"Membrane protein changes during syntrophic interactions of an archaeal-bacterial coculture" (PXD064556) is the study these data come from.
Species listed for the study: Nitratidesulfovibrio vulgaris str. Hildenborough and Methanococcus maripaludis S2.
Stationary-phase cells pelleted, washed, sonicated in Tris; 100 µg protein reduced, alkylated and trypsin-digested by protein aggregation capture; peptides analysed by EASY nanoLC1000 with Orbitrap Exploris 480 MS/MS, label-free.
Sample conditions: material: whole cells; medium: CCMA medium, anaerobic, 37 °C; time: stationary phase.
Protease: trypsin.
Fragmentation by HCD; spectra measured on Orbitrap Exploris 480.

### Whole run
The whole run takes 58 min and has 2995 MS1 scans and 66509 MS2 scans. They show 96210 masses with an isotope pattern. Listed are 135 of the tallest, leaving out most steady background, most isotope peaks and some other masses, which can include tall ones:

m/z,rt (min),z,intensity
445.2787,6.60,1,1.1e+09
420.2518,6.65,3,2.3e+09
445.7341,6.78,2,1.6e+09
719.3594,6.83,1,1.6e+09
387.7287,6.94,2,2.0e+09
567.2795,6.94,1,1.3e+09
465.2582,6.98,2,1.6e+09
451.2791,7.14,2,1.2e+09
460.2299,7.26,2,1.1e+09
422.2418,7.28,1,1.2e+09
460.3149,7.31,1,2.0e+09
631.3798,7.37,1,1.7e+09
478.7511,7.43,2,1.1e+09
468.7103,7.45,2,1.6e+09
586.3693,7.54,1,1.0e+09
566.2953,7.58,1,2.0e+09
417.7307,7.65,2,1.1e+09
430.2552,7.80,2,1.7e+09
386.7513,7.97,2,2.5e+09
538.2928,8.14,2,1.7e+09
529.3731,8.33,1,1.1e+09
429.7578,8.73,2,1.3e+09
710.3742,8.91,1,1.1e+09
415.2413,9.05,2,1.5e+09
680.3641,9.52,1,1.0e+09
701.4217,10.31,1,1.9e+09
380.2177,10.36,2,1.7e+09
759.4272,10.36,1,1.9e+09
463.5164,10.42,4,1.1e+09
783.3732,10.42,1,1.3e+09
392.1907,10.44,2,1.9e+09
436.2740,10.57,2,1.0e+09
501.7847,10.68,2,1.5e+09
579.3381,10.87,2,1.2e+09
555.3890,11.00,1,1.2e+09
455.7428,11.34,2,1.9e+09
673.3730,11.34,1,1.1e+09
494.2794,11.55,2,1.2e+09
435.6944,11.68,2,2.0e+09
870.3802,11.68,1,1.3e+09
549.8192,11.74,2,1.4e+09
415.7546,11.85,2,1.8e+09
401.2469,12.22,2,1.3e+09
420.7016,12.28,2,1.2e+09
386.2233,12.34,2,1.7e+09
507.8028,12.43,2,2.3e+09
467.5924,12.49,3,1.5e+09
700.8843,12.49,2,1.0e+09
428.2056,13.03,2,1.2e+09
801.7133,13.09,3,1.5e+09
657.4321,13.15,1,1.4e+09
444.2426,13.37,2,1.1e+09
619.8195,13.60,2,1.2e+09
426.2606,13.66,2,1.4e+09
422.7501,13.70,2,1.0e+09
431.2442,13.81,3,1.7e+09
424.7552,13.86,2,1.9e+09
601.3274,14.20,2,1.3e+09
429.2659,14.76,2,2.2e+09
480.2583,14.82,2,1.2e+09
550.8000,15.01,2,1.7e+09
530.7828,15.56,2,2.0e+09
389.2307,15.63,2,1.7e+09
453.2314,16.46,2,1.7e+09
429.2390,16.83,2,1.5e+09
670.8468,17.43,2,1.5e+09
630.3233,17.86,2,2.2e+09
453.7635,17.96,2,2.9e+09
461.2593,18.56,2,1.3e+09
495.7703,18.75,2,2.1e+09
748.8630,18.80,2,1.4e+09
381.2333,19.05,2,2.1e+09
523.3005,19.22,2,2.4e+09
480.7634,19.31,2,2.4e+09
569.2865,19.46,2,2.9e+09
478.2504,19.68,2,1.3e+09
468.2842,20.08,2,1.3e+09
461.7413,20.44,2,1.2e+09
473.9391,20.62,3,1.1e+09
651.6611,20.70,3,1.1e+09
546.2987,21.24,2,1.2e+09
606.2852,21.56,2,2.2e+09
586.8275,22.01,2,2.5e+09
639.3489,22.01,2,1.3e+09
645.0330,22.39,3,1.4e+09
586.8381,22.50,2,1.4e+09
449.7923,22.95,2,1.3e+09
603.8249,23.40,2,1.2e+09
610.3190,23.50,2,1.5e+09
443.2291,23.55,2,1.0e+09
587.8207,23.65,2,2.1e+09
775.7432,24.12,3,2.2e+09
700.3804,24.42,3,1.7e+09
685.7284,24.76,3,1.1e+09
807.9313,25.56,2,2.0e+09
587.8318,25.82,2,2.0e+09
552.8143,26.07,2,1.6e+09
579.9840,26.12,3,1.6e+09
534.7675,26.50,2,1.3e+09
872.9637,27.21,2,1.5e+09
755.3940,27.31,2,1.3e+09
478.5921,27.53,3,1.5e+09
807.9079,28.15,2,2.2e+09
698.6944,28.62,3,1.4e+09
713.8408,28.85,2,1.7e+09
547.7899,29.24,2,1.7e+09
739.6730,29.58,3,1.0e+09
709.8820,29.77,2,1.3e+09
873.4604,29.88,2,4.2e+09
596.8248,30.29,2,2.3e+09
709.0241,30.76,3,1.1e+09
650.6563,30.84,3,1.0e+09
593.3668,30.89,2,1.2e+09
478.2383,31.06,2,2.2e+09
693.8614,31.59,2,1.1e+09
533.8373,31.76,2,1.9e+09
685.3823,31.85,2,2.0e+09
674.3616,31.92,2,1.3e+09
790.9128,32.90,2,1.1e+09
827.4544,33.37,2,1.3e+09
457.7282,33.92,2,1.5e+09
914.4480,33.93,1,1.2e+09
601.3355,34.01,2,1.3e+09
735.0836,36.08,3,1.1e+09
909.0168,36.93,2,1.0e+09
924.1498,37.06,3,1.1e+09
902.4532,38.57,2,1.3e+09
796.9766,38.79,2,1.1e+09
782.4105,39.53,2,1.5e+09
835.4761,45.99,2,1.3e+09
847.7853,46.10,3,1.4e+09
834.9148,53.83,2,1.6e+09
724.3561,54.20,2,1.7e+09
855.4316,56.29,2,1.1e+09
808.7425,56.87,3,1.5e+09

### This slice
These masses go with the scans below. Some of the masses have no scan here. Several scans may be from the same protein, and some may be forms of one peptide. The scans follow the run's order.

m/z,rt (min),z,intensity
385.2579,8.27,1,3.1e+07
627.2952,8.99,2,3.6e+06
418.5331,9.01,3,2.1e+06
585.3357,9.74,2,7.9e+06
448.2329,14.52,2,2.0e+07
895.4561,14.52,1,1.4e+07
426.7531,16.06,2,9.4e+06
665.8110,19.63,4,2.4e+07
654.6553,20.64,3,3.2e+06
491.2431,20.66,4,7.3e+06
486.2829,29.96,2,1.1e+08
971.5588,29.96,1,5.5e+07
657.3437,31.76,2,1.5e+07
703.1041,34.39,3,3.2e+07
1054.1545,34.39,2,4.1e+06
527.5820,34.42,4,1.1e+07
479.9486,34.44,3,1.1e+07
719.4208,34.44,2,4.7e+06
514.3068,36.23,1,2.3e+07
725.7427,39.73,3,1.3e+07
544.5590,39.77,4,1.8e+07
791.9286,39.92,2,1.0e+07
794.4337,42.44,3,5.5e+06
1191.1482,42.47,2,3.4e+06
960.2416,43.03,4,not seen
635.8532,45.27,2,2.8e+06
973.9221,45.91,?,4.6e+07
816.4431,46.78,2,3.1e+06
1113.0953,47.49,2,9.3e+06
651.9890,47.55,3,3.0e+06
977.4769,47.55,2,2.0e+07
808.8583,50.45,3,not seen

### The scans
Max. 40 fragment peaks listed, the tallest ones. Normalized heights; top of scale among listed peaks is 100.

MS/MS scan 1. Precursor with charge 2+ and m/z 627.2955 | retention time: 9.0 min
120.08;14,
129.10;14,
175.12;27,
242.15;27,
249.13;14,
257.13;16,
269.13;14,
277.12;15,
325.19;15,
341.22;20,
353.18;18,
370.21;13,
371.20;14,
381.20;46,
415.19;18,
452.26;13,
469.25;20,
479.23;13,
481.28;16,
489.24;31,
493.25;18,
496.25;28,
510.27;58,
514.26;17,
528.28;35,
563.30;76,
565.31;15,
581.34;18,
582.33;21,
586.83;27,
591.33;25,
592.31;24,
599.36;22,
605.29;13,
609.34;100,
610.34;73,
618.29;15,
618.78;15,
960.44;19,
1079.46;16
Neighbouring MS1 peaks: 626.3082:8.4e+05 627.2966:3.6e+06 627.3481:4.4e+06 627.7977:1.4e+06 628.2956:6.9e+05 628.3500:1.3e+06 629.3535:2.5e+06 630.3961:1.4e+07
Possible identities:
#1 FETDAERTER 90%
Source protein: Polysaccharide deacetylase family protein (DVU_1877, Q72AW3, Nitratidesulfovibrio vulgaris)
Peak labels:
  175.12 y1
  381.20 y6++
  489.24 y8++
  277.12 b2
  1079.46 b9
  960.44 y8-NH3
  249.13 a2
  618.29 p-H2O++
  618.78 p-NH3++
  120.08 Imm-F

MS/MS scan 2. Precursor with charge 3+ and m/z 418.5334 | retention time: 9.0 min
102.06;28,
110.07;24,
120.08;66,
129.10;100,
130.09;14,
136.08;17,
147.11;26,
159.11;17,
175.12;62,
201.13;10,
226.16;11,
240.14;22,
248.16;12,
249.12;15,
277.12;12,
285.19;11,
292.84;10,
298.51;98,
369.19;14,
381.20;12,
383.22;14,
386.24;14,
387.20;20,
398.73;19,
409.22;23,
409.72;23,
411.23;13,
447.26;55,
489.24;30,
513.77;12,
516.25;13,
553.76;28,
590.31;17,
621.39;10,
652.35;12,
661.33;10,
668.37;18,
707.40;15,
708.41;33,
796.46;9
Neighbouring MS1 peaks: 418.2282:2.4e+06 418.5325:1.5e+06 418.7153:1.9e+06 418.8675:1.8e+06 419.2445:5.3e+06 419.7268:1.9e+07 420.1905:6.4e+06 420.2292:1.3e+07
Same neutral mass as scan 1, in a different charge state and at about the same time. Recurring here: that scan's b2, y1, y6++ and y8++.
Possible identities:
#1 FETDAERTER 90%
Source protein: Polysaccharide deacetylase family protein (DVU_1877, Q72AW3, Nitratidesulfovibrio vulgaris)
Peak labels:
  175.12 y1
  381.20 y6++
  489.24 y8++
  553.76 y9++
  277.12 b2
  387.20 y3-H2O
  249.12 a2
  102.06 Imm-E
  120.08 Imm-F

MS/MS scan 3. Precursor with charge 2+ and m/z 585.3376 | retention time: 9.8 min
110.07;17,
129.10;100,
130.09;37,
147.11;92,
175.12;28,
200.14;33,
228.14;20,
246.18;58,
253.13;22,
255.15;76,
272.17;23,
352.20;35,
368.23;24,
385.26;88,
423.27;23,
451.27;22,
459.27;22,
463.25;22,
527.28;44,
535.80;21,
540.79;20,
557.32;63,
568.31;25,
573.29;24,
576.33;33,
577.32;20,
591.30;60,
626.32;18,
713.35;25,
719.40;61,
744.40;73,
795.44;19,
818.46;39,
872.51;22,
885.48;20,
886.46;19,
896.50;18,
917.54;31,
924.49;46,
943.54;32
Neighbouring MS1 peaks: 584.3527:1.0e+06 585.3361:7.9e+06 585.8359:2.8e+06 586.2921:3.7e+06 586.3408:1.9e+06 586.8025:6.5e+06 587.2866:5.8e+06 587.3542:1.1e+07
Possible identities:
#1 GSIIDKYFVK 30%
#2 KKYFDILDK 10%
The fragments do not clearly separate these candidates.
Peak labels, taking the likeliest candidate:
  147.11 y1
  246.18 y2
  924.49 b8
  129.10 y1-H2O
  130.09 y1-NH3
  576.33 p-H2O++

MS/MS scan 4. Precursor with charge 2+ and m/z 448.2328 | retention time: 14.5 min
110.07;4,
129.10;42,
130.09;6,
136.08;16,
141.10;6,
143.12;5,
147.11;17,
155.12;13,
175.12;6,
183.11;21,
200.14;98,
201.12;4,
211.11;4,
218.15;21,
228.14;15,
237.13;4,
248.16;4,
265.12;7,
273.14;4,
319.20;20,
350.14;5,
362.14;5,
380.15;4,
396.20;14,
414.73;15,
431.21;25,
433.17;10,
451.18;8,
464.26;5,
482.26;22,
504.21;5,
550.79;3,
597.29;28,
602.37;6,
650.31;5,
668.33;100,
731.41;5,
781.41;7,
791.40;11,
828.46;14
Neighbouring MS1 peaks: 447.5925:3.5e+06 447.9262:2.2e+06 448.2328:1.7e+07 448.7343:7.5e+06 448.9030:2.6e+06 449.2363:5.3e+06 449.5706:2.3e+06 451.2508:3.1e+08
Possible identities:
#1 NLADYTAK 99%
Source protein: HAD-superfamily hydrolase, subfamily IIA (DVU_1941, Q72AQ1, Nitratidesulfovibrio vulgaris)
Peak labels:
  147.11 y1
  218.15 y2
  319.20 y3
  482.26 y4
  597.29 y5
  668.33 y6
  781.41 y7
  228.14 b2
  129.10 y1-H2O
  130.09 y1-NH3
  201.12 y2-NH3
  464.26 y4-H2O
  650.31 y6-H2O
  211.11 b2-NH3
  200.14 a2
  237.13 YT-CO internal
  265.12 YT internal
  350.14 ADY internal
  362.14 DYT-H2O internal
  380.15 DYT internal
  451.18 ADYT internal
  136.08 Imm-Y

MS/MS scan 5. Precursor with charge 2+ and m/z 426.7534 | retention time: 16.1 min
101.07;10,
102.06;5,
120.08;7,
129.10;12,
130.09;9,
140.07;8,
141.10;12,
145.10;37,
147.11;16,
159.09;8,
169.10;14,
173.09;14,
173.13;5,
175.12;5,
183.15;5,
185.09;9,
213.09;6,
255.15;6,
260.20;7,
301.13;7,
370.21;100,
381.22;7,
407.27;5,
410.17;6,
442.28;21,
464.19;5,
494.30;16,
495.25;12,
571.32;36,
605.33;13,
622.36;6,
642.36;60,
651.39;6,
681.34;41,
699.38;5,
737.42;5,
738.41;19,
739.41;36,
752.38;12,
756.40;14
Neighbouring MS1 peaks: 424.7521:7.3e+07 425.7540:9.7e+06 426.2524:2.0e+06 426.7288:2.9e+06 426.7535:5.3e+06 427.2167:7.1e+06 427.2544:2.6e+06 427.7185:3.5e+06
Possible identities:
#1 IPAEGLPR 99%
Source protein: Polysaccharide deacetylase family protein (DVU_1877, Q72AW3, Nitratidesulfovibrio vulgaris)
Peak labels:
  175.12 y1
  442.28 y4
  571.32 y5
  642.36 y6
  739.41 y7
  370.21 y7++
  255.15 y2-NH3
  183.15 a2
  141.10 PA-CO internal
  169.10 PA internal
  102.06 Imm-E

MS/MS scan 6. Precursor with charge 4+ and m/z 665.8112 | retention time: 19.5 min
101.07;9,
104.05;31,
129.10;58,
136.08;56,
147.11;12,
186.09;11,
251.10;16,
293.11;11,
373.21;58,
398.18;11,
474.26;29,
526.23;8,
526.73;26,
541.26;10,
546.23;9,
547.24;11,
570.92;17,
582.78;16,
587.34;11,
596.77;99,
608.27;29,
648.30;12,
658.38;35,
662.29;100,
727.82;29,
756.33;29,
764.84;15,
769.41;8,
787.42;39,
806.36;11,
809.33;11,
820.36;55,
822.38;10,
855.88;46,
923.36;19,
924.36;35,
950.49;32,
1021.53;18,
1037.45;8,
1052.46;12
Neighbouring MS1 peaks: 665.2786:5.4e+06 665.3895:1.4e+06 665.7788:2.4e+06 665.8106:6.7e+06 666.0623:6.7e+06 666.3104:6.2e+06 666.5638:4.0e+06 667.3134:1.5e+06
Possible identities: unassigned

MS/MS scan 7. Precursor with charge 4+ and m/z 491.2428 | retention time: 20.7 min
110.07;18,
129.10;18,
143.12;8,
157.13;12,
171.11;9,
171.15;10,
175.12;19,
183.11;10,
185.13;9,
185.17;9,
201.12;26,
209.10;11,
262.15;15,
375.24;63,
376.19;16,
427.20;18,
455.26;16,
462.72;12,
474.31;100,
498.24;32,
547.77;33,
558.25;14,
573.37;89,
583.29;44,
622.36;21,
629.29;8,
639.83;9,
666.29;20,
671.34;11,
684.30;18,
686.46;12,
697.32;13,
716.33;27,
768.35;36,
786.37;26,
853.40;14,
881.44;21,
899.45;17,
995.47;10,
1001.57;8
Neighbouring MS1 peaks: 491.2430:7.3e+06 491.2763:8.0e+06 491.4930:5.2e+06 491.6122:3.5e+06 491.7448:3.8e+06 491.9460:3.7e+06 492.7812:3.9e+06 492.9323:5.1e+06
Possible identities:
#1 HAESTGTLAVAAHSMWHR 99%
Source protein: Polysaccharide deacetylase family protein (DVU_1877, Q72AW3, Nitratidesulfovibrio vulgaris)
Peak labels:
  175.12 y1
  629.29 y4
  716.33 y5
  853.40 y6
  427.20 y6++
  462.72 y7++
  995.47 y8
  498.24 y8++
  547.77 y9++
  583.29 y10++
  639.83 y11++
  209.10 b2
  684.30 b7
  666.29 b7-H2O
  110.07 Imm-H
Likely also present: EVGGKDEAIVVISR (3+), giving y2 262.15, y3 375.24, y4 474.31, y5 573.37, y6 686.46, b8 786.37, b9 899.45

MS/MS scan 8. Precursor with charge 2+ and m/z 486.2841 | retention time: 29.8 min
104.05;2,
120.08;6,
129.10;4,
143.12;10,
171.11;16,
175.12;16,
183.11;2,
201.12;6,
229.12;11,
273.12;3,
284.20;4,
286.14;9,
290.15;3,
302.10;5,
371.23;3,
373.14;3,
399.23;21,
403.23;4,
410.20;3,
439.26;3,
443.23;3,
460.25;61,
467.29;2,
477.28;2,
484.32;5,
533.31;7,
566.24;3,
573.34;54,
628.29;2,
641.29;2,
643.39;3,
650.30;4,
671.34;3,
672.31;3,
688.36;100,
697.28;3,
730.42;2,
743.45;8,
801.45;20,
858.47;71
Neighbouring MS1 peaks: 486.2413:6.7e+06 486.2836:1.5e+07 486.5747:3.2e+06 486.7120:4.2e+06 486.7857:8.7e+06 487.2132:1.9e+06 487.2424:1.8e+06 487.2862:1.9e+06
Possible identities:
#1 LGIDIGLDR 99%
Source protein: HAD-superfamily hydrolase, subfamily IIA (DVU_1941, Q72AQ1, Nitratidesulfovibrio vulgaris)
Peak labels:
  175.12 y1
  290.15 y2
  403.23 y3
  460.25 y4
  573.34 y5
  688.36 y6
  801.45 y7
  858.47 y8
  171.11 b2
  284.20 b3
  399.23 b4
  273.12 y2-NH3
  443.23 y4-NH3
  671.34 y6-NH3
  143.12 a2
  477.28 p-H2O++
  201.12 ID-CO internal
  229.12 ID internal
  286.14 GID internal

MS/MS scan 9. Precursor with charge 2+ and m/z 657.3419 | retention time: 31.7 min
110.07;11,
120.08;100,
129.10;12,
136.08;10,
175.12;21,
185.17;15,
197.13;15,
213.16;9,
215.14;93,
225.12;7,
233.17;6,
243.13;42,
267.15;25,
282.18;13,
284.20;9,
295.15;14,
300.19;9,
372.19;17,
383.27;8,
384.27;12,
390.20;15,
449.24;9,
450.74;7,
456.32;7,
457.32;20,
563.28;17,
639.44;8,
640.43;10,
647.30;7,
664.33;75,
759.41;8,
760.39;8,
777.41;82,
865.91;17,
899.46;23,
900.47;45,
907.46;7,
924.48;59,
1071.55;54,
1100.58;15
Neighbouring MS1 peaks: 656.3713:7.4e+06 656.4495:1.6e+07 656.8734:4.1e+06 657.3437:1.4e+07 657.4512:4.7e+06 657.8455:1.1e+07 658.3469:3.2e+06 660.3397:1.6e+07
Possible identities:
#1 EIFFLTNNTSK 99%
Source protein: HAD-superfamily hydrolase, subfamily IIA (DVU_1941, Q72AQ1, Nitratidesulfovibrio vulgaris)
Peak labels:
  449.24 y4
  563.28 y5
  664.33 y6
  777.41 y7
  924.48 y8
  1071.55 y9
  243.13 b2
  390.20 b3
  129.10 y1-H2O
  647.30 y6-NH3
  759.41 y7-H2O
  760.39 y7-NH3
  907.46 y8-NH3
  225.12 b2-H2O
  372.19 b3-H2O
  215.14 a2
  267.15 FF-CO internal
  295.15 FF internal
  120.08 Imm-F

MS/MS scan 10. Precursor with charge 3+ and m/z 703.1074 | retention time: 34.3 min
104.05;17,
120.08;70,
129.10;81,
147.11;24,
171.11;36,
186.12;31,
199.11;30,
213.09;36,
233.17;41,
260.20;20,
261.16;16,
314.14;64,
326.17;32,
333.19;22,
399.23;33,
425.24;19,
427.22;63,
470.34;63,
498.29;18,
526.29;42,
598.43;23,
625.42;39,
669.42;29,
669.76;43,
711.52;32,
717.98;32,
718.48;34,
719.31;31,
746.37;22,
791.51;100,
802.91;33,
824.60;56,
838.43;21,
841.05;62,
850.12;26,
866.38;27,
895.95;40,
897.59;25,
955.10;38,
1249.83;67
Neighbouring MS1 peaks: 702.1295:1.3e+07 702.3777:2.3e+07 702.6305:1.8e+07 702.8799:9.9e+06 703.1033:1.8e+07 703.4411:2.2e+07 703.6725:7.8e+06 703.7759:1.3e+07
Possible identities:
#1 TPDLVFGKPNTILLKPLLK 99%
Source protein: HAD-superfamily hydrolase, subfamily IIA (DVU_1941, Q72AQ1, Nitratidesulfovibrio vulgaris)
Peak labels:
  147.11 y1
  260.20 y2
  470.34 y4
  598.43 y5
  711.52 y6
  824.60 y7
  1249.83 y11
  625.42 y11++
  717.98 y13++
  791.51 y14++
  841.05 y15++
  897.59 y16++
  955.10 y17++
  669.42 y18+++
  199.11 b2
  314.14 b3
  427.22 b4
  526.29 b5
  129.10 y1-H2O
  171.11 a2
  399.23 a4
  498.29 a5
  186.12 GK internal
  213.09 PD internal
  326.17 PDL internal
  333.19 FGK internal
  425.24 PDLV internal
  120.08 Imm-F
  669.76 y18+++ isotope
  718.48 y13++ isotope

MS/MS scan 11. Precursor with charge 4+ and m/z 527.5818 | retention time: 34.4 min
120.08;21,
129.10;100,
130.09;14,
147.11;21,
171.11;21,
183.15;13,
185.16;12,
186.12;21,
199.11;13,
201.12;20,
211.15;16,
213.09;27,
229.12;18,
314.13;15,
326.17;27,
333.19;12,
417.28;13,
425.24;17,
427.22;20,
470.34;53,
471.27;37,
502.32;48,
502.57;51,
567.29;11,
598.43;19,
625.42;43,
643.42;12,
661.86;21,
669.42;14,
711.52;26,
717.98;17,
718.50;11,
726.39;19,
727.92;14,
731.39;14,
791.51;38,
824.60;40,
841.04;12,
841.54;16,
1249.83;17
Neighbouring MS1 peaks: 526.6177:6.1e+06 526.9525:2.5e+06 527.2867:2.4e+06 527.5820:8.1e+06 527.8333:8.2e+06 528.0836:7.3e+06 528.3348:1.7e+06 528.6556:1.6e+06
The same neutral mass as scan 10, in a different charge state and at about the same time. The peaks in common include that scan's y6, y7, y11, y11++, y13++, y14++, y15++ and y18+++.
Possible identities:
#1 TPDLVFGKPNTILLKPLLK 99%
Source protein: HAD-superfamily hydrolase, subfamily IIA (DVU_1941, Q72AQ1, Nitratidesulfovibrio vulgaris)
Peak labels:
  147.11 y1
  470.34 y4
  598.43 y5
  711.52 y6
  824.60 y7
  1249.83 y11
  625.42 y11++
  417.28 y11+++
  717.98 y13++
  791.51 y14++
  841.04 y15++
  669.42 y18+++
  502.32 y18++++
  199.11 b2
  314.13 b3
  427.22 b4
  129.10 y1-H2O
  130.09 y1-NH3
  171.11 a2
  183.15 PL-CO internal
  186.12 GK internal
  201.12 DL-CO internal
  211.15 PL internal
  213.09 PD internal
  229.12 DL internal
  326.17 PDL internal
  333.19 FGK internal
  425.24 PDLV internal
  120.08 Imm-F
  502.57 y18++++ isotope
  841.54 y15++ isotope

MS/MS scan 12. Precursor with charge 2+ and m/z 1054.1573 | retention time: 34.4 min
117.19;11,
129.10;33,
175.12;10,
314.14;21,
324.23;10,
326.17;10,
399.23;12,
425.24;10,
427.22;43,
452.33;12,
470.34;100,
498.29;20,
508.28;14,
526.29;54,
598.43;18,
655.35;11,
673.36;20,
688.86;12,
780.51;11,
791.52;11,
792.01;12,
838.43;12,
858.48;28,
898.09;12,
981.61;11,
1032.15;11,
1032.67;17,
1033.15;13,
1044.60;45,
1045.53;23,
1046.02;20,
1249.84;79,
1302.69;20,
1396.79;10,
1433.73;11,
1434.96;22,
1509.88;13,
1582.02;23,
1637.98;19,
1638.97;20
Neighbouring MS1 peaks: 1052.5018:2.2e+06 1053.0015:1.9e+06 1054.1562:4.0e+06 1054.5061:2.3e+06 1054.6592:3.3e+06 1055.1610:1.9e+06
The same neutral mass as scan 10, in a different charge state and at about the same time. Shared peaks include that scan's b3, b4, b5, y4, y5, y11 and y14++.
Possible identities:
#1 TPDLVFGKPNTILLKPLLK 90%
Source protein: HAD-superfamily hydrolase, subfamily IIA (DVU_1941, Q72AQ1, Nitratidesulfovibrio vulgaris)
Peak labels:
  470.34 y4
  598.43 y5
  1249.84 y11
  1434.96 y13
  1582.02 y14
  791.52 y14++
  314.14 b3
  427.22 b4
  526.29 b5
  673.36 b6
  858.48 b8
  1396.79 b13
  1509.88 b14
  1637.98 b15
  129.10 y1-H2O
  452.33 y4-H2O
  508.28 b5-H2O
  655.35 b6-H2O
  399.23 a4
  498.29 a5
  324.23 PLL internal
  326.17 PDL internal
  425.24 PDLV internal
  792.01 y14++ isotope

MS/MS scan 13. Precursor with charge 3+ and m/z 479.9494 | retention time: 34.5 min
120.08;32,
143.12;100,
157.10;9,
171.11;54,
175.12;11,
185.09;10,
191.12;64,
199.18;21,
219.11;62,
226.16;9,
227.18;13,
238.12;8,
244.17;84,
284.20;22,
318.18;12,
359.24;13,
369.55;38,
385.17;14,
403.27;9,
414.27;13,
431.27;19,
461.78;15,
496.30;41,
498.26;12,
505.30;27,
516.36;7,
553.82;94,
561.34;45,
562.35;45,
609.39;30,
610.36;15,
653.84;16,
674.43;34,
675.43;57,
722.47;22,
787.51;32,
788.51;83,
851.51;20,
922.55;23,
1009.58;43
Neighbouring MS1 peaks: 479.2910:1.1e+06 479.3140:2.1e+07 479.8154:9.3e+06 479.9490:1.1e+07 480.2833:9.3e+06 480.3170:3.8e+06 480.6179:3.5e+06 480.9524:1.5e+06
Possible identities:
#1 AFLPSAELLHAIR 99%
Source protein: Polysaccharide deacetylase family protein (DVU_1877, Q72AW3, Nitratidesulfovibrio vulgaris)
Peak labels:
  175.12 y1
  359.24 y3
  496.30 y4
  609.39 y5
  722.47 y6
  851.51 y7
  922.55 y8
  461.78 y8++
  1009.58 y9
  505.30 y9++
  553.82 y10++
  369.55 y10+++
  610.36 y11++
  219.11 b2
  191.12 a2
  385.17 PSAE internal
  498.26 PSAEL internal
  120.08 Imm-F
Likely also present: AVILFGIPK (2+), giving b2 171.11, y2 244.17, b3 284.20, y4 414.27, y5 561.34, y6 674.43, y7 787.51

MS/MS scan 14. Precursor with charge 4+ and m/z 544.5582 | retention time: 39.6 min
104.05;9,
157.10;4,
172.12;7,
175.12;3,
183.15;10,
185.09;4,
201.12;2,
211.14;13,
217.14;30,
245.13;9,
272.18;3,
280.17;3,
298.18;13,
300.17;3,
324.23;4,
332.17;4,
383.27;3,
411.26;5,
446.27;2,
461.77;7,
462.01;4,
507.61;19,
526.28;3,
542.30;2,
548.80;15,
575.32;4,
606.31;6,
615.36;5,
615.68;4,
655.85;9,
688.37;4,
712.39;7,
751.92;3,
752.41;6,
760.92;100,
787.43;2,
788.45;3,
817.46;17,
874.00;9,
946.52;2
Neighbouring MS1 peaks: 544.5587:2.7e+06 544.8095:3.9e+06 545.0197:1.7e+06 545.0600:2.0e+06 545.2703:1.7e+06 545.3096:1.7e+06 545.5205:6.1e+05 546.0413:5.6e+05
Possible identities:
#1 MLSPLLPLVDHLRDEGITR 99%
Source protein: HAD-superfamily hydrolase, subfamily IIA (DVU_1941, Q72AQ1, Nitratidesulfovibrio vulgaris)
Peak labels:
  175.12 y1
  446.27 y4
  575.32 y5
  548.80 y9++
  606.31 y10++
  655.85 y11++
  712.39 y12++
  760.92 y13++
  507.61 y13+++
  817.46 y14++
  874.00 y15++
  615.36 y16+++
  461.77 y16++++
  245.13 b2
  332.17 b3
  542.30 b5
  751.92 y13-H2O++
  752.41 y13-NH3++
  217.14 a2
  157.10 SP-CO internal
  183.15 PL-CO internal
  185.09 SP internal
  201.12 LS internal
  211.14 PL internal
  280.17 LSP-H2O internal
  298.18 LSP internal
  324.23 PLL internal
  411.26 LSPL internal
  104.05 Imm-M
  462.01 y16++++ isotope

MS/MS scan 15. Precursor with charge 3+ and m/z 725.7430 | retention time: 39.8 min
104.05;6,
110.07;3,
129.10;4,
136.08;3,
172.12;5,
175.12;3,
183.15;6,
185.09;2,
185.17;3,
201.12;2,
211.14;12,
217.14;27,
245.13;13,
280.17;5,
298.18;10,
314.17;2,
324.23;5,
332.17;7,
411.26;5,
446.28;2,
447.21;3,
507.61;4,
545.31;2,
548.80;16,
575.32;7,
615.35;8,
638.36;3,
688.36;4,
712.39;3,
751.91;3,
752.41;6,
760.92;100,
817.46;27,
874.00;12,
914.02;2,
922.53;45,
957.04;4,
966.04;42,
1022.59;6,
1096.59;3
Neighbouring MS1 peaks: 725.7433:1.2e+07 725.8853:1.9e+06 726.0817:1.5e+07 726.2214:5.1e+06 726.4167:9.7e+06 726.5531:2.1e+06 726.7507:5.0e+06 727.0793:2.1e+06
Same neutral mass as scan 14, in a different charge state and at about the same time. Shared peaks include scan 14's y1, y5, y9++, y12++, y13++, y14++, y15++ and y16+++.
Possible identities:
#1 MLSPLLPLVDHLRDEGITR 99%
Source protein: HAD-superfamily hydrolase, subfamily IIA (DVU_1941, Q72AQ1, Nitratidesulfovibrio vulgaris)
Peak labels:
  175.12 y1
  575.32 y5
  1096.59 y9
  548.80 y9++
  712.39 y12++
  760.92 y13++
  817.46 y14++
  874.00 y15++
  922.53 y16++
  615.35 y16+++
  966.04 y17++
  1022.59 y18++
  245.13 b2
  332.17 b3
  751.91 y13-H2O++
  752.41 y13-NH3++
  914.02 y16-NH3++
  957.04 y17-H2O++
  217.14 a2
  183.15 PL-CO internal
  185.09 SP internal
  201.12 LS internal
  211.14 PL internal
  280.17 LSP-H2O internal
  298.18 LSP internal
  324.23 PLL internal
  411.26 LSPL internal
  104.05 Imm-M
  110.07 Imm-H

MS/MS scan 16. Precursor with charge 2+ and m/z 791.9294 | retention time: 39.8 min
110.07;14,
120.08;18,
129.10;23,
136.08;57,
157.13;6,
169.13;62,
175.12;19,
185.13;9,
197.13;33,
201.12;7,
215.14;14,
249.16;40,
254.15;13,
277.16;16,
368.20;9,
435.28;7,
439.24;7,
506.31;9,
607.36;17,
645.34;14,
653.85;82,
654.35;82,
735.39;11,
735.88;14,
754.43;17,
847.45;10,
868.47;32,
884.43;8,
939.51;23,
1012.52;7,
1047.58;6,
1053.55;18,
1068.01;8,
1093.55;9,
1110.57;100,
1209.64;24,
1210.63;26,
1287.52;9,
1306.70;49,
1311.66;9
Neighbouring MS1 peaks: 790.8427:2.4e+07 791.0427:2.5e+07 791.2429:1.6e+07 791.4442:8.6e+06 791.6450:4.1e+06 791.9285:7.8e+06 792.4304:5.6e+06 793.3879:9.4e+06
Possible identities:
#1 IYPVGNANFTAFLR 99%
Source protein: HAD-superfamily hydrolase, subfamily IIA (DVU_1941, Q72AQ1, Nitratidesulfovibrio vulgaris)
Peak labels:
  175.12 y1
  435.28 y3
  506.31 y4
  607.36 y5
  754.43 y6
  868.47 y7
  939.51 y8
  1053.55 y9
  1110.57 y10
  1209.64 y11
  1306.70 y12
  653.85 y12++
  735.39 y13++
  277.16 b2
  1093.55 y10-NH3
  645.34 y12-NH3++
  249.16 a2
  169.13 PV-CO internal
  197.13 PV internal
  254.15 PVG internal
  439.24 PVGNA internal
  120.08 Imm-F
  136.08 Imm-Y
  654.35 y12++ isotope

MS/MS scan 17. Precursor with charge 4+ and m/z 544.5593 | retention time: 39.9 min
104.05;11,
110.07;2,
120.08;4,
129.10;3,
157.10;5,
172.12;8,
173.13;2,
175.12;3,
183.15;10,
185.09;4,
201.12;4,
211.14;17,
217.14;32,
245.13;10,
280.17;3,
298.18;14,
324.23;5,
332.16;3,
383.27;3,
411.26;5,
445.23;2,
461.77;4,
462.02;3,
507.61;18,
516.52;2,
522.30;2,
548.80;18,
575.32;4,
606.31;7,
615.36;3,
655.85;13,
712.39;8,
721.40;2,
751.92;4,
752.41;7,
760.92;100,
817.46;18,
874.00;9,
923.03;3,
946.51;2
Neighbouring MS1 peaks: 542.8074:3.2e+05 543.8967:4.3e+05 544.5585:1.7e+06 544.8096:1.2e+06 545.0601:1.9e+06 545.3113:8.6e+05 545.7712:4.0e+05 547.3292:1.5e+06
The same neutral mass as scan 15, at another charge and at about the same time. Shared peaks include scan 15's y1, y5, y9++, y12++, y13++, y14++, y15++ and y16+++.
Possible identities:
#1 MLSPLLPLVDHLRDEGITR 99%
Source protein: HAD-superfamily hydrolase, subfamily IIA (DVU_1941, Q72AQ1, Nitratidesulfovibrio vulgaris)
Peak labels:
  175.12 y1
  575.32 y5
  548.80 y9++
  606.31 y10++
  655.85 y11++
  712.39 y12++
  760.92 y13++
  507.61 y13+++
  817.46 y14++
  874.00 y15++
  615.36 y16+++
  461.77 y16++++
  245.13 b2
  332.16 b3
  751.92 y13-H2O++
  752.41 y13-NH3++
  217.14 a2
  157.10 SP-CO internal
  173.13 LS-CO internal
  183.15 PL-CO internal
  185.09 SP internal
  201.12 LS internal
  211.14 PL internal
  280.17 LSP-H2O internal
  298.18 LSP internal
  324.23 PLL internal
  411.26 LSPL internal
  104.05 Imm-M
  110.07 Imm-H
  462.02 y16++++ isotope

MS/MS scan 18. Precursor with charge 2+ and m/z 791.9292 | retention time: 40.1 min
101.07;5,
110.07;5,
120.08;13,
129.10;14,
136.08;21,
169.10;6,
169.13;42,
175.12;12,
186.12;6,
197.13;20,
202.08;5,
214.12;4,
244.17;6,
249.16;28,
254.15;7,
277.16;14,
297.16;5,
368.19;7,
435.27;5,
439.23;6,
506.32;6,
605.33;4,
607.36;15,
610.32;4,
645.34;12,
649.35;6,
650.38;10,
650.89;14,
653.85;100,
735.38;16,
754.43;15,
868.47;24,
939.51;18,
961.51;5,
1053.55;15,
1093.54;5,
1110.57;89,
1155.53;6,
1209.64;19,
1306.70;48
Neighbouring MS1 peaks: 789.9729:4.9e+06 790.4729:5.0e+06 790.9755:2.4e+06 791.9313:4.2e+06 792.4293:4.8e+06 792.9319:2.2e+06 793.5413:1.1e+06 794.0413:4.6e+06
The same precursor as scan 16 and at about the same time. The peaks in common include scan 16's y7, y8, y9, y10, y11, y12, y12++ and y13++.
Possible identities:
#1 IYPVGNANFTAFLR 99%
Source protein: HAD-superfamily hydrolase, subfamily IIA (DVU_1941, Q72AQ1, Nitratidesulfovibrio vulgaris)
Peak labels:
  175.12 y1
  435.27 y3
  506.32 y4
  607.36 y5
  754.43 y6
  868.47 y7
  939.51 y8
  1053.55 y9
  1110.57 y10
  1209.64 y11
  605.33 y11++
  1306.70 y12
  653.85 y12++
  735.38 y13++
  277.16 b2
  1093.54 y10-NH3
  645.34 y12-NH3++
  249.16 a2
  169.13 PV-CO internal
  197.13 PV internal
  254.15 PVG internal
  368.19 PVGN internal
  439.23 PVGNA internal
  120.08 Imm-F
  136.08 Imm-Y

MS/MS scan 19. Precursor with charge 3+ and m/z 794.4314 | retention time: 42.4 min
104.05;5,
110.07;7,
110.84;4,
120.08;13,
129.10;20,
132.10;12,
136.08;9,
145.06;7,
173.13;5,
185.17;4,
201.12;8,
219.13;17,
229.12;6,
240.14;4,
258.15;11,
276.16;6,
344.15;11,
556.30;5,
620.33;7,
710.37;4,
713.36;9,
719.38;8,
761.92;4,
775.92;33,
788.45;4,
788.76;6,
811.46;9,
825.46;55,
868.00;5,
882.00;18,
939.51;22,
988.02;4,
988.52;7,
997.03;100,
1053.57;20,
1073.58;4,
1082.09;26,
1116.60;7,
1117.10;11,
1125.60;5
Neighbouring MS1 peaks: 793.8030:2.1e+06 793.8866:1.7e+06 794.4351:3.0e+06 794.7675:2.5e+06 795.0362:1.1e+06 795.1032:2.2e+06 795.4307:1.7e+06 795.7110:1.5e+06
Possible identities:
#1 REQLADLERQPTLVLDDLGSL 99%
Source protein: HAD-superfamily hydrolase, subfamily IIA (DVU_1941, Q72AQ1, Nitratidesulfovibrio vulgaris)
Peak labels:
  132.10 y1
  219.13 y2
  276.16 y3
  713.36 b6
  556.30 b9++
  620.33 b10++
  719.38 b12++
  775.92 b13++
  825.46 b14++
  882.00 b15++
  939.51 b16++
  997.03 b17++
  1053.57 b18++
  1082.09 b19++
  1125.60 b20++
  201.12 y2-H2O
  258.15 y3-H2O
  710.37 b12-H2O++
  988.02 b17-H2O++
  988.52 b17-NH3++
  1116.60 b20-H2O++
  788.76 p-NH3+++
  145.06 GS internal
  229.12 DL internal
  344.15 LDD internal
  1117.10 b20-H2O++ isotope

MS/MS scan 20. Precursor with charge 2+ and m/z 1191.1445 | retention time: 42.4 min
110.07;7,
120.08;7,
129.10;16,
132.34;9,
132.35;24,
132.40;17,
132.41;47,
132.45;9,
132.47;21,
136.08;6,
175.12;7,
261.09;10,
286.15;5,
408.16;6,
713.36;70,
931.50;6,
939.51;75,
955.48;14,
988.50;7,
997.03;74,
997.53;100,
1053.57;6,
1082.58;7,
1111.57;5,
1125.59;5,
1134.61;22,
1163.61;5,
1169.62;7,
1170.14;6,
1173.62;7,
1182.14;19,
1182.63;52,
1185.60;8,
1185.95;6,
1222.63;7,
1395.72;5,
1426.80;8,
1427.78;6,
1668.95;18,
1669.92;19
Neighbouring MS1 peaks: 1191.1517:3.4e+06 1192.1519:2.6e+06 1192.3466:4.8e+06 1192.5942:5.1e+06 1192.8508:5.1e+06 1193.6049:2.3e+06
The same neutral mass as scan 19, at another charge and at about the same time. Shared peaks include that scan's b6, b16++, b17++, b18++ and b20++.
Possible identities:
#1 REQLADLERQPTLVLDDLGSL 90%
Source protein: HAD-superfamily hydrolase, subfamily IIA (DVU_1941, Q72AQ1, Nitratidesulfovibrio vulgaris)
Peak labels:
  1426.80 y13
  1668.95 y15
  286.15 b2
  713.36 b6
  955.48 b8
  1111.57 b9
  939.51 b16++
  997.03 b17++
  1053.57 b18++
  1125.59 b20++
  1222.63 b10-NH3
  988.50 b17-NH3++
  1182.14 p-H2O++
  1182.63 p-NH3++
  997.53 b17++ isotope

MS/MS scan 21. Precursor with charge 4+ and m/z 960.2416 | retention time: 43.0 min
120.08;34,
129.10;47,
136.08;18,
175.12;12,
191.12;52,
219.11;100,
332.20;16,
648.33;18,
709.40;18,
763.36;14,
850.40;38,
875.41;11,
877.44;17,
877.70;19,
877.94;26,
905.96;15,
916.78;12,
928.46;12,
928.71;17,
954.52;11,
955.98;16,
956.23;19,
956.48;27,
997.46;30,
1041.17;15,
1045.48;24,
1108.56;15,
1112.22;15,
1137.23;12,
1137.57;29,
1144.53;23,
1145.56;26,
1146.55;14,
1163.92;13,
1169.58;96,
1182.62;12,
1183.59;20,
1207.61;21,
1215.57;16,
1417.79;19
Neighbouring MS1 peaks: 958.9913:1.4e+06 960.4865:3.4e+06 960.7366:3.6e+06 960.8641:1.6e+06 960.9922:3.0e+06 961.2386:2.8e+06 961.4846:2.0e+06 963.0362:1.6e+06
Against scan 13, the neutral mass is about 2400.11 Da heavier. Recurring here: scan 13's b2 and y1. Moved by the same mass, divided by the ion's charge: scan 13's y10+++ to 1169.58 (y32+++ here).
Possible identities:
#1 AFLPSAELLHAIRETVPQDKDGAYAFFSDTAATER 90%
Source protein: Polysaccharide deacetylase family protein (DVU_1877, Q72AW3, Nitratidesulfovibrio vulgaris)
Peak labels:
  175.12 y1
  648.33 y6
  763.36 y7
  850.40 y8
  997.46 y9
  1144.53 y10
  1215.57 y11
  875.41 y16++
  1045.48 y19++
  1137.23 y31+++
  1169.58 y32+++
  877.44 y32++++
  219.11 b2
  332.20 b3
  191.12 a2
  955.98 p-NH3++++
  120.08 Imm-F
  136.08 Imm-Y
  877.70 y32++++ isotope
  877.94 y32++++ 2nd isotope
  956.23 p-NH3++++ isotope
  956.48 p-NH3++++ 2nd isotope
  1137.57 y31+++ isotope

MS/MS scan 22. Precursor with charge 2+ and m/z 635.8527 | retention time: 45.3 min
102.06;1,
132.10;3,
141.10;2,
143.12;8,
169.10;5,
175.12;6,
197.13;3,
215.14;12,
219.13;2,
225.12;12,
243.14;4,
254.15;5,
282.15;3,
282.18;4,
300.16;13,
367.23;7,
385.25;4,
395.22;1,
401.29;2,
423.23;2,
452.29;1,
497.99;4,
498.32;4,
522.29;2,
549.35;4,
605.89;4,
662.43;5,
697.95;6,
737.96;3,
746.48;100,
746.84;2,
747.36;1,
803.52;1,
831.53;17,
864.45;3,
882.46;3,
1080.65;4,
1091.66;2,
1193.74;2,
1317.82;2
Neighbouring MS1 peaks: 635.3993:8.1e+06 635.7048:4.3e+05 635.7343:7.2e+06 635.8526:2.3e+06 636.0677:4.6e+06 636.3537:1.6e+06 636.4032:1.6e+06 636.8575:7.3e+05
Possible identities:
#1 QPTLVLDDLGSL 90%
Source protein: HAD-superfamily hydrolase, subfamily IIA (DVU_1941, Q72AQ1, Nitratidesulfovibrio vulgaris)
Peak labels:
  132.10 y1
  219.13 y2
  882.46 b8
  423.23 b4-NH3
  522.29 b5-NH3
  864.45 b8-H2O

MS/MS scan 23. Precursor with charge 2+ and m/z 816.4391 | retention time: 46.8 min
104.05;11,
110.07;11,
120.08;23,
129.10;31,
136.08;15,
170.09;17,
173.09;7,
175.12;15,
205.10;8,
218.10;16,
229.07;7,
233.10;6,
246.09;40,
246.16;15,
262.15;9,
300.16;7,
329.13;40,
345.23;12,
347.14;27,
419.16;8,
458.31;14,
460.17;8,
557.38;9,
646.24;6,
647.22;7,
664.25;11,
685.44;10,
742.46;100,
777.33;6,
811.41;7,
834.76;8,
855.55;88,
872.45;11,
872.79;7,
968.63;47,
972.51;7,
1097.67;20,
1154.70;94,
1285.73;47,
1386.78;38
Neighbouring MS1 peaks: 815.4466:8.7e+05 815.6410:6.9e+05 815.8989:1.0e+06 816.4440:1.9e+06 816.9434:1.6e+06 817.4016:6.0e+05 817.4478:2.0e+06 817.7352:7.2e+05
Possible identities:
#1 NMTMGEILGQVLVAR 99%
Source protein: Dual-specificity RNA methyltransferase RlmN (rlmN, Q727F1, Nitratidesulfovibrio vulgaris)
Peak labels:
  175.12 y1
  246.16 y2
  345.23 y3
  458.31 y4
  557.38 y5
  685.44 y6
  742.46 y7
  855.55 y8
  968.63 y9
  1097.67 y10
  1154.70 y11
  1285.73 y12
  1386.78 y13
  246.09 b2
  347.14 b3
  664.25 b6
  777.33 b7
  229.07 b2-NH3
  329.13 b3-H2O
  460.17 b4-H2O
  646.24 b6-H2O
  647.22 b6-NH3
  218.10 a2
  205.10 MT-CO internal
  233.10 MT internal
  300.16 GEI internal
  419.16 TMGE internal
  104.05 Imm-M

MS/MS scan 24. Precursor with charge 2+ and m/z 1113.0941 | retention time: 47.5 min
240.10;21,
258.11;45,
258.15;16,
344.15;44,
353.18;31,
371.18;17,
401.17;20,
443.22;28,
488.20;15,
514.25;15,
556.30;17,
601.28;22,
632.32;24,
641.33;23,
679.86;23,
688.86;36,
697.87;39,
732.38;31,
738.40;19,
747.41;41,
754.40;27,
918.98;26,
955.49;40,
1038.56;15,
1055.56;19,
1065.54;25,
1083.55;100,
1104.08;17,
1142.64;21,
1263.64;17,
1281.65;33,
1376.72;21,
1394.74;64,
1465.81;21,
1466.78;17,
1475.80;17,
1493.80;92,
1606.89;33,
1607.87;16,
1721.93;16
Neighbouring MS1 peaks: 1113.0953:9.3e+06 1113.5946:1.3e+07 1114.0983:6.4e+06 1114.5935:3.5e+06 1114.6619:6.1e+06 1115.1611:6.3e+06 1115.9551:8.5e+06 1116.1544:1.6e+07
Relative to scan 19, this peptide measures about 156.10 Da lighter. Moved by the same mass, divided by the ion's charge: that scan's b12++ to 641.33 (b11++ here), b13++ to 697.87 (b12++ here), b14++ to 747.41 (b13++ here), b17++ to 918.98 (b16++ here).
Possible identities:
#1 EQLADLERQPTLVLDDLGSL 90%
Source protein: HAD-superfamily hydrolase, subfamily IIA (DVU_1941, Q72AQ1, Nitratidesulfovibrio vulgaris)
Peak labels:
  732.38 y7
  1142.64 y11
  258.11 b2
  955.49 b8
  1083.55 b9
  1281.65 b11
  641.33 b11++
  1394.74 b12
  697.87 b12++
  1493.80 b13
  747.41 b13++
  1606.89 b14
  1721.93 b15
  918.98 b16++
  258.15 y3-H2O
  601.28 y6-H2O
  240.10 b2-H2O
  353.18 b3-H2O
  1065.54 b9-H2O
  1263.64 b11-H2O
  632.32 b11-H2O++
  1376.72 b12-H2O
  688.86 b12-H2O++
  1475.80 b13-H2O
  738.40 b13-H2O++
  1055.56 a9
  1465.81 a13
  344.15 LDD internal
  401.17 DDLG internal
  443.22 VLDD internal

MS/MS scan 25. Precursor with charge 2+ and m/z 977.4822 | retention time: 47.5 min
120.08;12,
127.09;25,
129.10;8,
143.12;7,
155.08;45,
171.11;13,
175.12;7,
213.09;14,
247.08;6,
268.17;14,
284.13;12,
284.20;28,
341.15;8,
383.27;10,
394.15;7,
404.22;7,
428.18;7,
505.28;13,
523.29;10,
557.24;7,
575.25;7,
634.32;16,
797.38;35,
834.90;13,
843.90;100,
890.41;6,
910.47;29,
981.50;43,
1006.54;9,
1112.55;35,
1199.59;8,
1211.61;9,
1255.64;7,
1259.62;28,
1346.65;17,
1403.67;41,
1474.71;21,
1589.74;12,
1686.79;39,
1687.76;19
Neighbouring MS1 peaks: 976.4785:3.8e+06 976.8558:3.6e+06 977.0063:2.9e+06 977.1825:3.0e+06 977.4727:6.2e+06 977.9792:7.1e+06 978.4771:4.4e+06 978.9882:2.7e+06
Possible identities:
#1 GPLPDAGSFMALYETATGR 99%
Source protein: HAD-superfamily hydrolase, subfamily IIA (DVU_1941, Q72AQ1, Nitratidesulfovibrio vulgaris)
Peak labels:
  175.12 y1
  404.22 y4
  505.28 y5
  634.32 y6
  797.38 y7
  910.47 y8
  981.50 y9
  1112.55 y10
  1259.62 y11
  1346.65 y12
  1403.67 y13
  1474.71 y14
  1589.74 y15
  1686.79 y16
  843.90 y16++
  155.08 b2
  268.17 b3
  834.90 y16-H2O++
  127.09 a2
  213.09 PD internal
  284.13 PDA internal
  341.15 PDAG internal
  428.18 PDAGS internal
  575.25 PDAGSF internal
  120.08 Imm-F

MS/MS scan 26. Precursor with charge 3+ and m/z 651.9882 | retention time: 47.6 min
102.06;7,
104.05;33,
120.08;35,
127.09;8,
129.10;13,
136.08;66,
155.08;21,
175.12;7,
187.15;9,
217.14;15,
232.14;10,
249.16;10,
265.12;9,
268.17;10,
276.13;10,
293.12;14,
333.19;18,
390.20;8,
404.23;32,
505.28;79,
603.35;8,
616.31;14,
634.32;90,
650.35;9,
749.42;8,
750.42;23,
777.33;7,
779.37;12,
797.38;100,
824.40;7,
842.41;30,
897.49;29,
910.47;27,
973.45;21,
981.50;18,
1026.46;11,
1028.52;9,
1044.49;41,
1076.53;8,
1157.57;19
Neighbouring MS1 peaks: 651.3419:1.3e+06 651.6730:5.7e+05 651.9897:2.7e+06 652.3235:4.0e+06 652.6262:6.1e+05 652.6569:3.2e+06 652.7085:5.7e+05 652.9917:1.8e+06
The same neutral mass as scan 25, at another charge and at about the same time. Shared peaks include that scan's b3, y1, y4, y5, y6, y7, y8 and y9.
Possible identities:
#1 GPLPDAGSFMALYETATGR 99%
Source protein: HAD-superfamily hydrolase, subfamily IIA (DVU_1941, Q72AQ1, Nitratidesulfovibrio vulgaris)
Peak labels:
  175.12 y1
  232.14 y2
  333.19 y3
  404.23 y4
  505.28 y5
  634.32 y6
  797.38 y7
  910.47 y8
  981.50 y9
  155.08 b2
  268.17 b3
  842.41 b9
  973.45 b10
  1044.49 b11
  1157.57 b12
  616.31 y6-H2O
  779.37 y7-H2O
  824.40 b9-H2O
  127.09 a2
  265.12 YE-CO internal
  293.12 YE internal
  102.06 Imm-E
  104.05 Imm-M
  120.08 Imm-F
  136.08 Imm-Y

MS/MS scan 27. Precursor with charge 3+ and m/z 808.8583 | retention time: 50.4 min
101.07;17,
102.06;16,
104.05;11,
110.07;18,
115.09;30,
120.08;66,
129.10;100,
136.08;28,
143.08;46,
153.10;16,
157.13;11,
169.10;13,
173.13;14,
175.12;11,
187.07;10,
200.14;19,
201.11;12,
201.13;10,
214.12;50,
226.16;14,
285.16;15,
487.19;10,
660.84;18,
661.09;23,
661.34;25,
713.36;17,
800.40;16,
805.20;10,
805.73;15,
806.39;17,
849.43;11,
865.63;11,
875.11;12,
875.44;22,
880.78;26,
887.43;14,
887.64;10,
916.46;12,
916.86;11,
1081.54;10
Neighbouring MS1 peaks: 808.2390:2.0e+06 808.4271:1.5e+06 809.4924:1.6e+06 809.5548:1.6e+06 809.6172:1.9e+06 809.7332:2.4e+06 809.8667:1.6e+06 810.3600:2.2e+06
Possible identities: no peptide assigned

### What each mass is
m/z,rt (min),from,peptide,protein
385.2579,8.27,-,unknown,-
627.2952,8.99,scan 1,FETDAERTER,Polysaccharide deacetylase family protein (Q72AW3)
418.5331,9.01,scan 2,FETDAERTER,Polysaccharide deacetylase family protein (Q72AW3)
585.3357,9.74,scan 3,GSIIDKYFVK (only a guess),-
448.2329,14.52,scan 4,NLADYTAK,"HAD-superfamily hydrolase, subfamily IIA (Q72AQ1)"
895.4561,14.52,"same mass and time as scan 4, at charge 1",NLADYTAK,"HAD-superfamily hydrolase, subfamily IIA (Q72AQ1)"
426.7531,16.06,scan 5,IPAEGLPR,Polysaccharide deacetylase family protein (Q72AW3)
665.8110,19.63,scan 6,unknown,-
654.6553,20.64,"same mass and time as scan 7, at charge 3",HAESTGTLAVAAHSMWHR,Polysaccharide deacetylase family protein (Q72AW3)
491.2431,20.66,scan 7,HAESTGTLAVAAHSMWHR,Polysaccharide deacetylase family protein (Q72AW3)
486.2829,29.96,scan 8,LGIDIGLDR,"HAD-superfamily hydrolase, subfamily IIA (Q72AQ1)"
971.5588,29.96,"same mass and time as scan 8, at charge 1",LGIDIGLDR,"HAD-superfamily hydrolase, subfamily IIA (Q72AQ1)"
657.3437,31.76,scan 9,EIFFLTNNTSK,"HAD-superfamily hydrolase, subfamily IIA (Q72AQ1)"
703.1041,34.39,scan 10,TPDLVFGKPNTILLKPLLK,"HAD-superfamily hydrolase, subfamily IIA (Q72AQ1)"
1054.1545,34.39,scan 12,TPDLVFGKPNTILLKPLLK,"HAD-superfamily hydrolase, subfamily IIA (Q72AQ1)"
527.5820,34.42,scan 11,TPDLVFGKPNTILLKPLLK,"HAD-superfamily hydrolase, subfamily IIA (Q72AQ1)"
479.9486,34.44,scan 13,AFLPSAELLHAIR,Polysaccharide deacetylase family protein (Q72AW3)
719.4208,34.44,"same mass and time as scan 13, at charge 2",AFLPSAELLHAIR,Polysaccharide deacetylase family protein (Q72AW3)
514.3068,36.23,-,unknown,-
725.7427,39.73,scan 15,MLSPLLPLVDHLRDEGITR,"HAD-superfamily hydrolase, subfamily IIA (Q72AQ1)"
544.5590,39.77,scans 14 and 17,MLSPLLPLVDHLRDEGITR,"HAD-superfamily hydrolase, subfamily IIA (Q72AQ1)"
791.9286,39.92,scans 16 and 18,IYPVGNANFTAFLR,"HAD-superfamily hydrolase, subfamily IIA (Q72AQ1)"
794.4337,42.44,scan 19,REQLADLERQPTLVLDDLGSL,"HAD-superfamily hydrolase, subfamily IIA (Q72AQ1)"
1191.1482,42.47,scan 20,REQLADLERQPTLVLDDLGSL,"HAD-superfamily hydrolase, subfamily IIA (Q72AQ1)"
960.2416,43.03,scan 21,AFLPSAELLHAIRETVPQDKDGAYAFFSDTAATER,Polysaccharide deacetylase family protein (Q72AW3)
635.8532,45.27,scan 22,QPTLVLDDLGSL,"HAD-superfamily hydrolase, subfamily IIA (Q72AQ1)"
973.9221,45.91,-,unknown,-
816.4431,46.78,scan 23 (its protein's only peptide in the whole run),NMTMGEILGQVLVAR,rlmN (rests on one peptide)
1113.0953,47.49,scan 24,EQLADLERQPTLVLDDLGSL,"HAD-superfamily hydrolase, subfamily IIA (Q72AQ1)"
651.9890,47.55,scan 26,GPLPDAGSFMALYETATGR,"HAD-superfamily hydrolase, subfamily IIA (Q72AQ1)"
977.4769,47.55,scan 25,GPLPDAGSFMALYETATGR,"HAD-superfamily hydrolase, subfamily IIA (Q72AQ1)"
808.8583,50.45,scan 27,unknown,-

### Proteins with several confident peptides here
- Scans 1, 2, 5, 7, 13 and 21: 5 peptides of Polysaccharide deacetylase family protein (DVU_1877, Q72AW3, Nitratidesulfovibrio vulgaris). These scans cover residues 115-122, 149-166, 211-245 and 261-270 of its 366 residues.
- Scans 4, 8, 9, 10, 11, 12, 14, 15, 16, 17, 18, 19, 20, 22, 24, 25 and 26: 10 peptides of HAD-superfamily hydrolase, subfamily IIA (DVU_1941, Q72AQ1, Nitratidesulfovibrio vulgaris). These scans cover residues 39-57, 61-102, 160-197 and 235-255 of its 255 residues.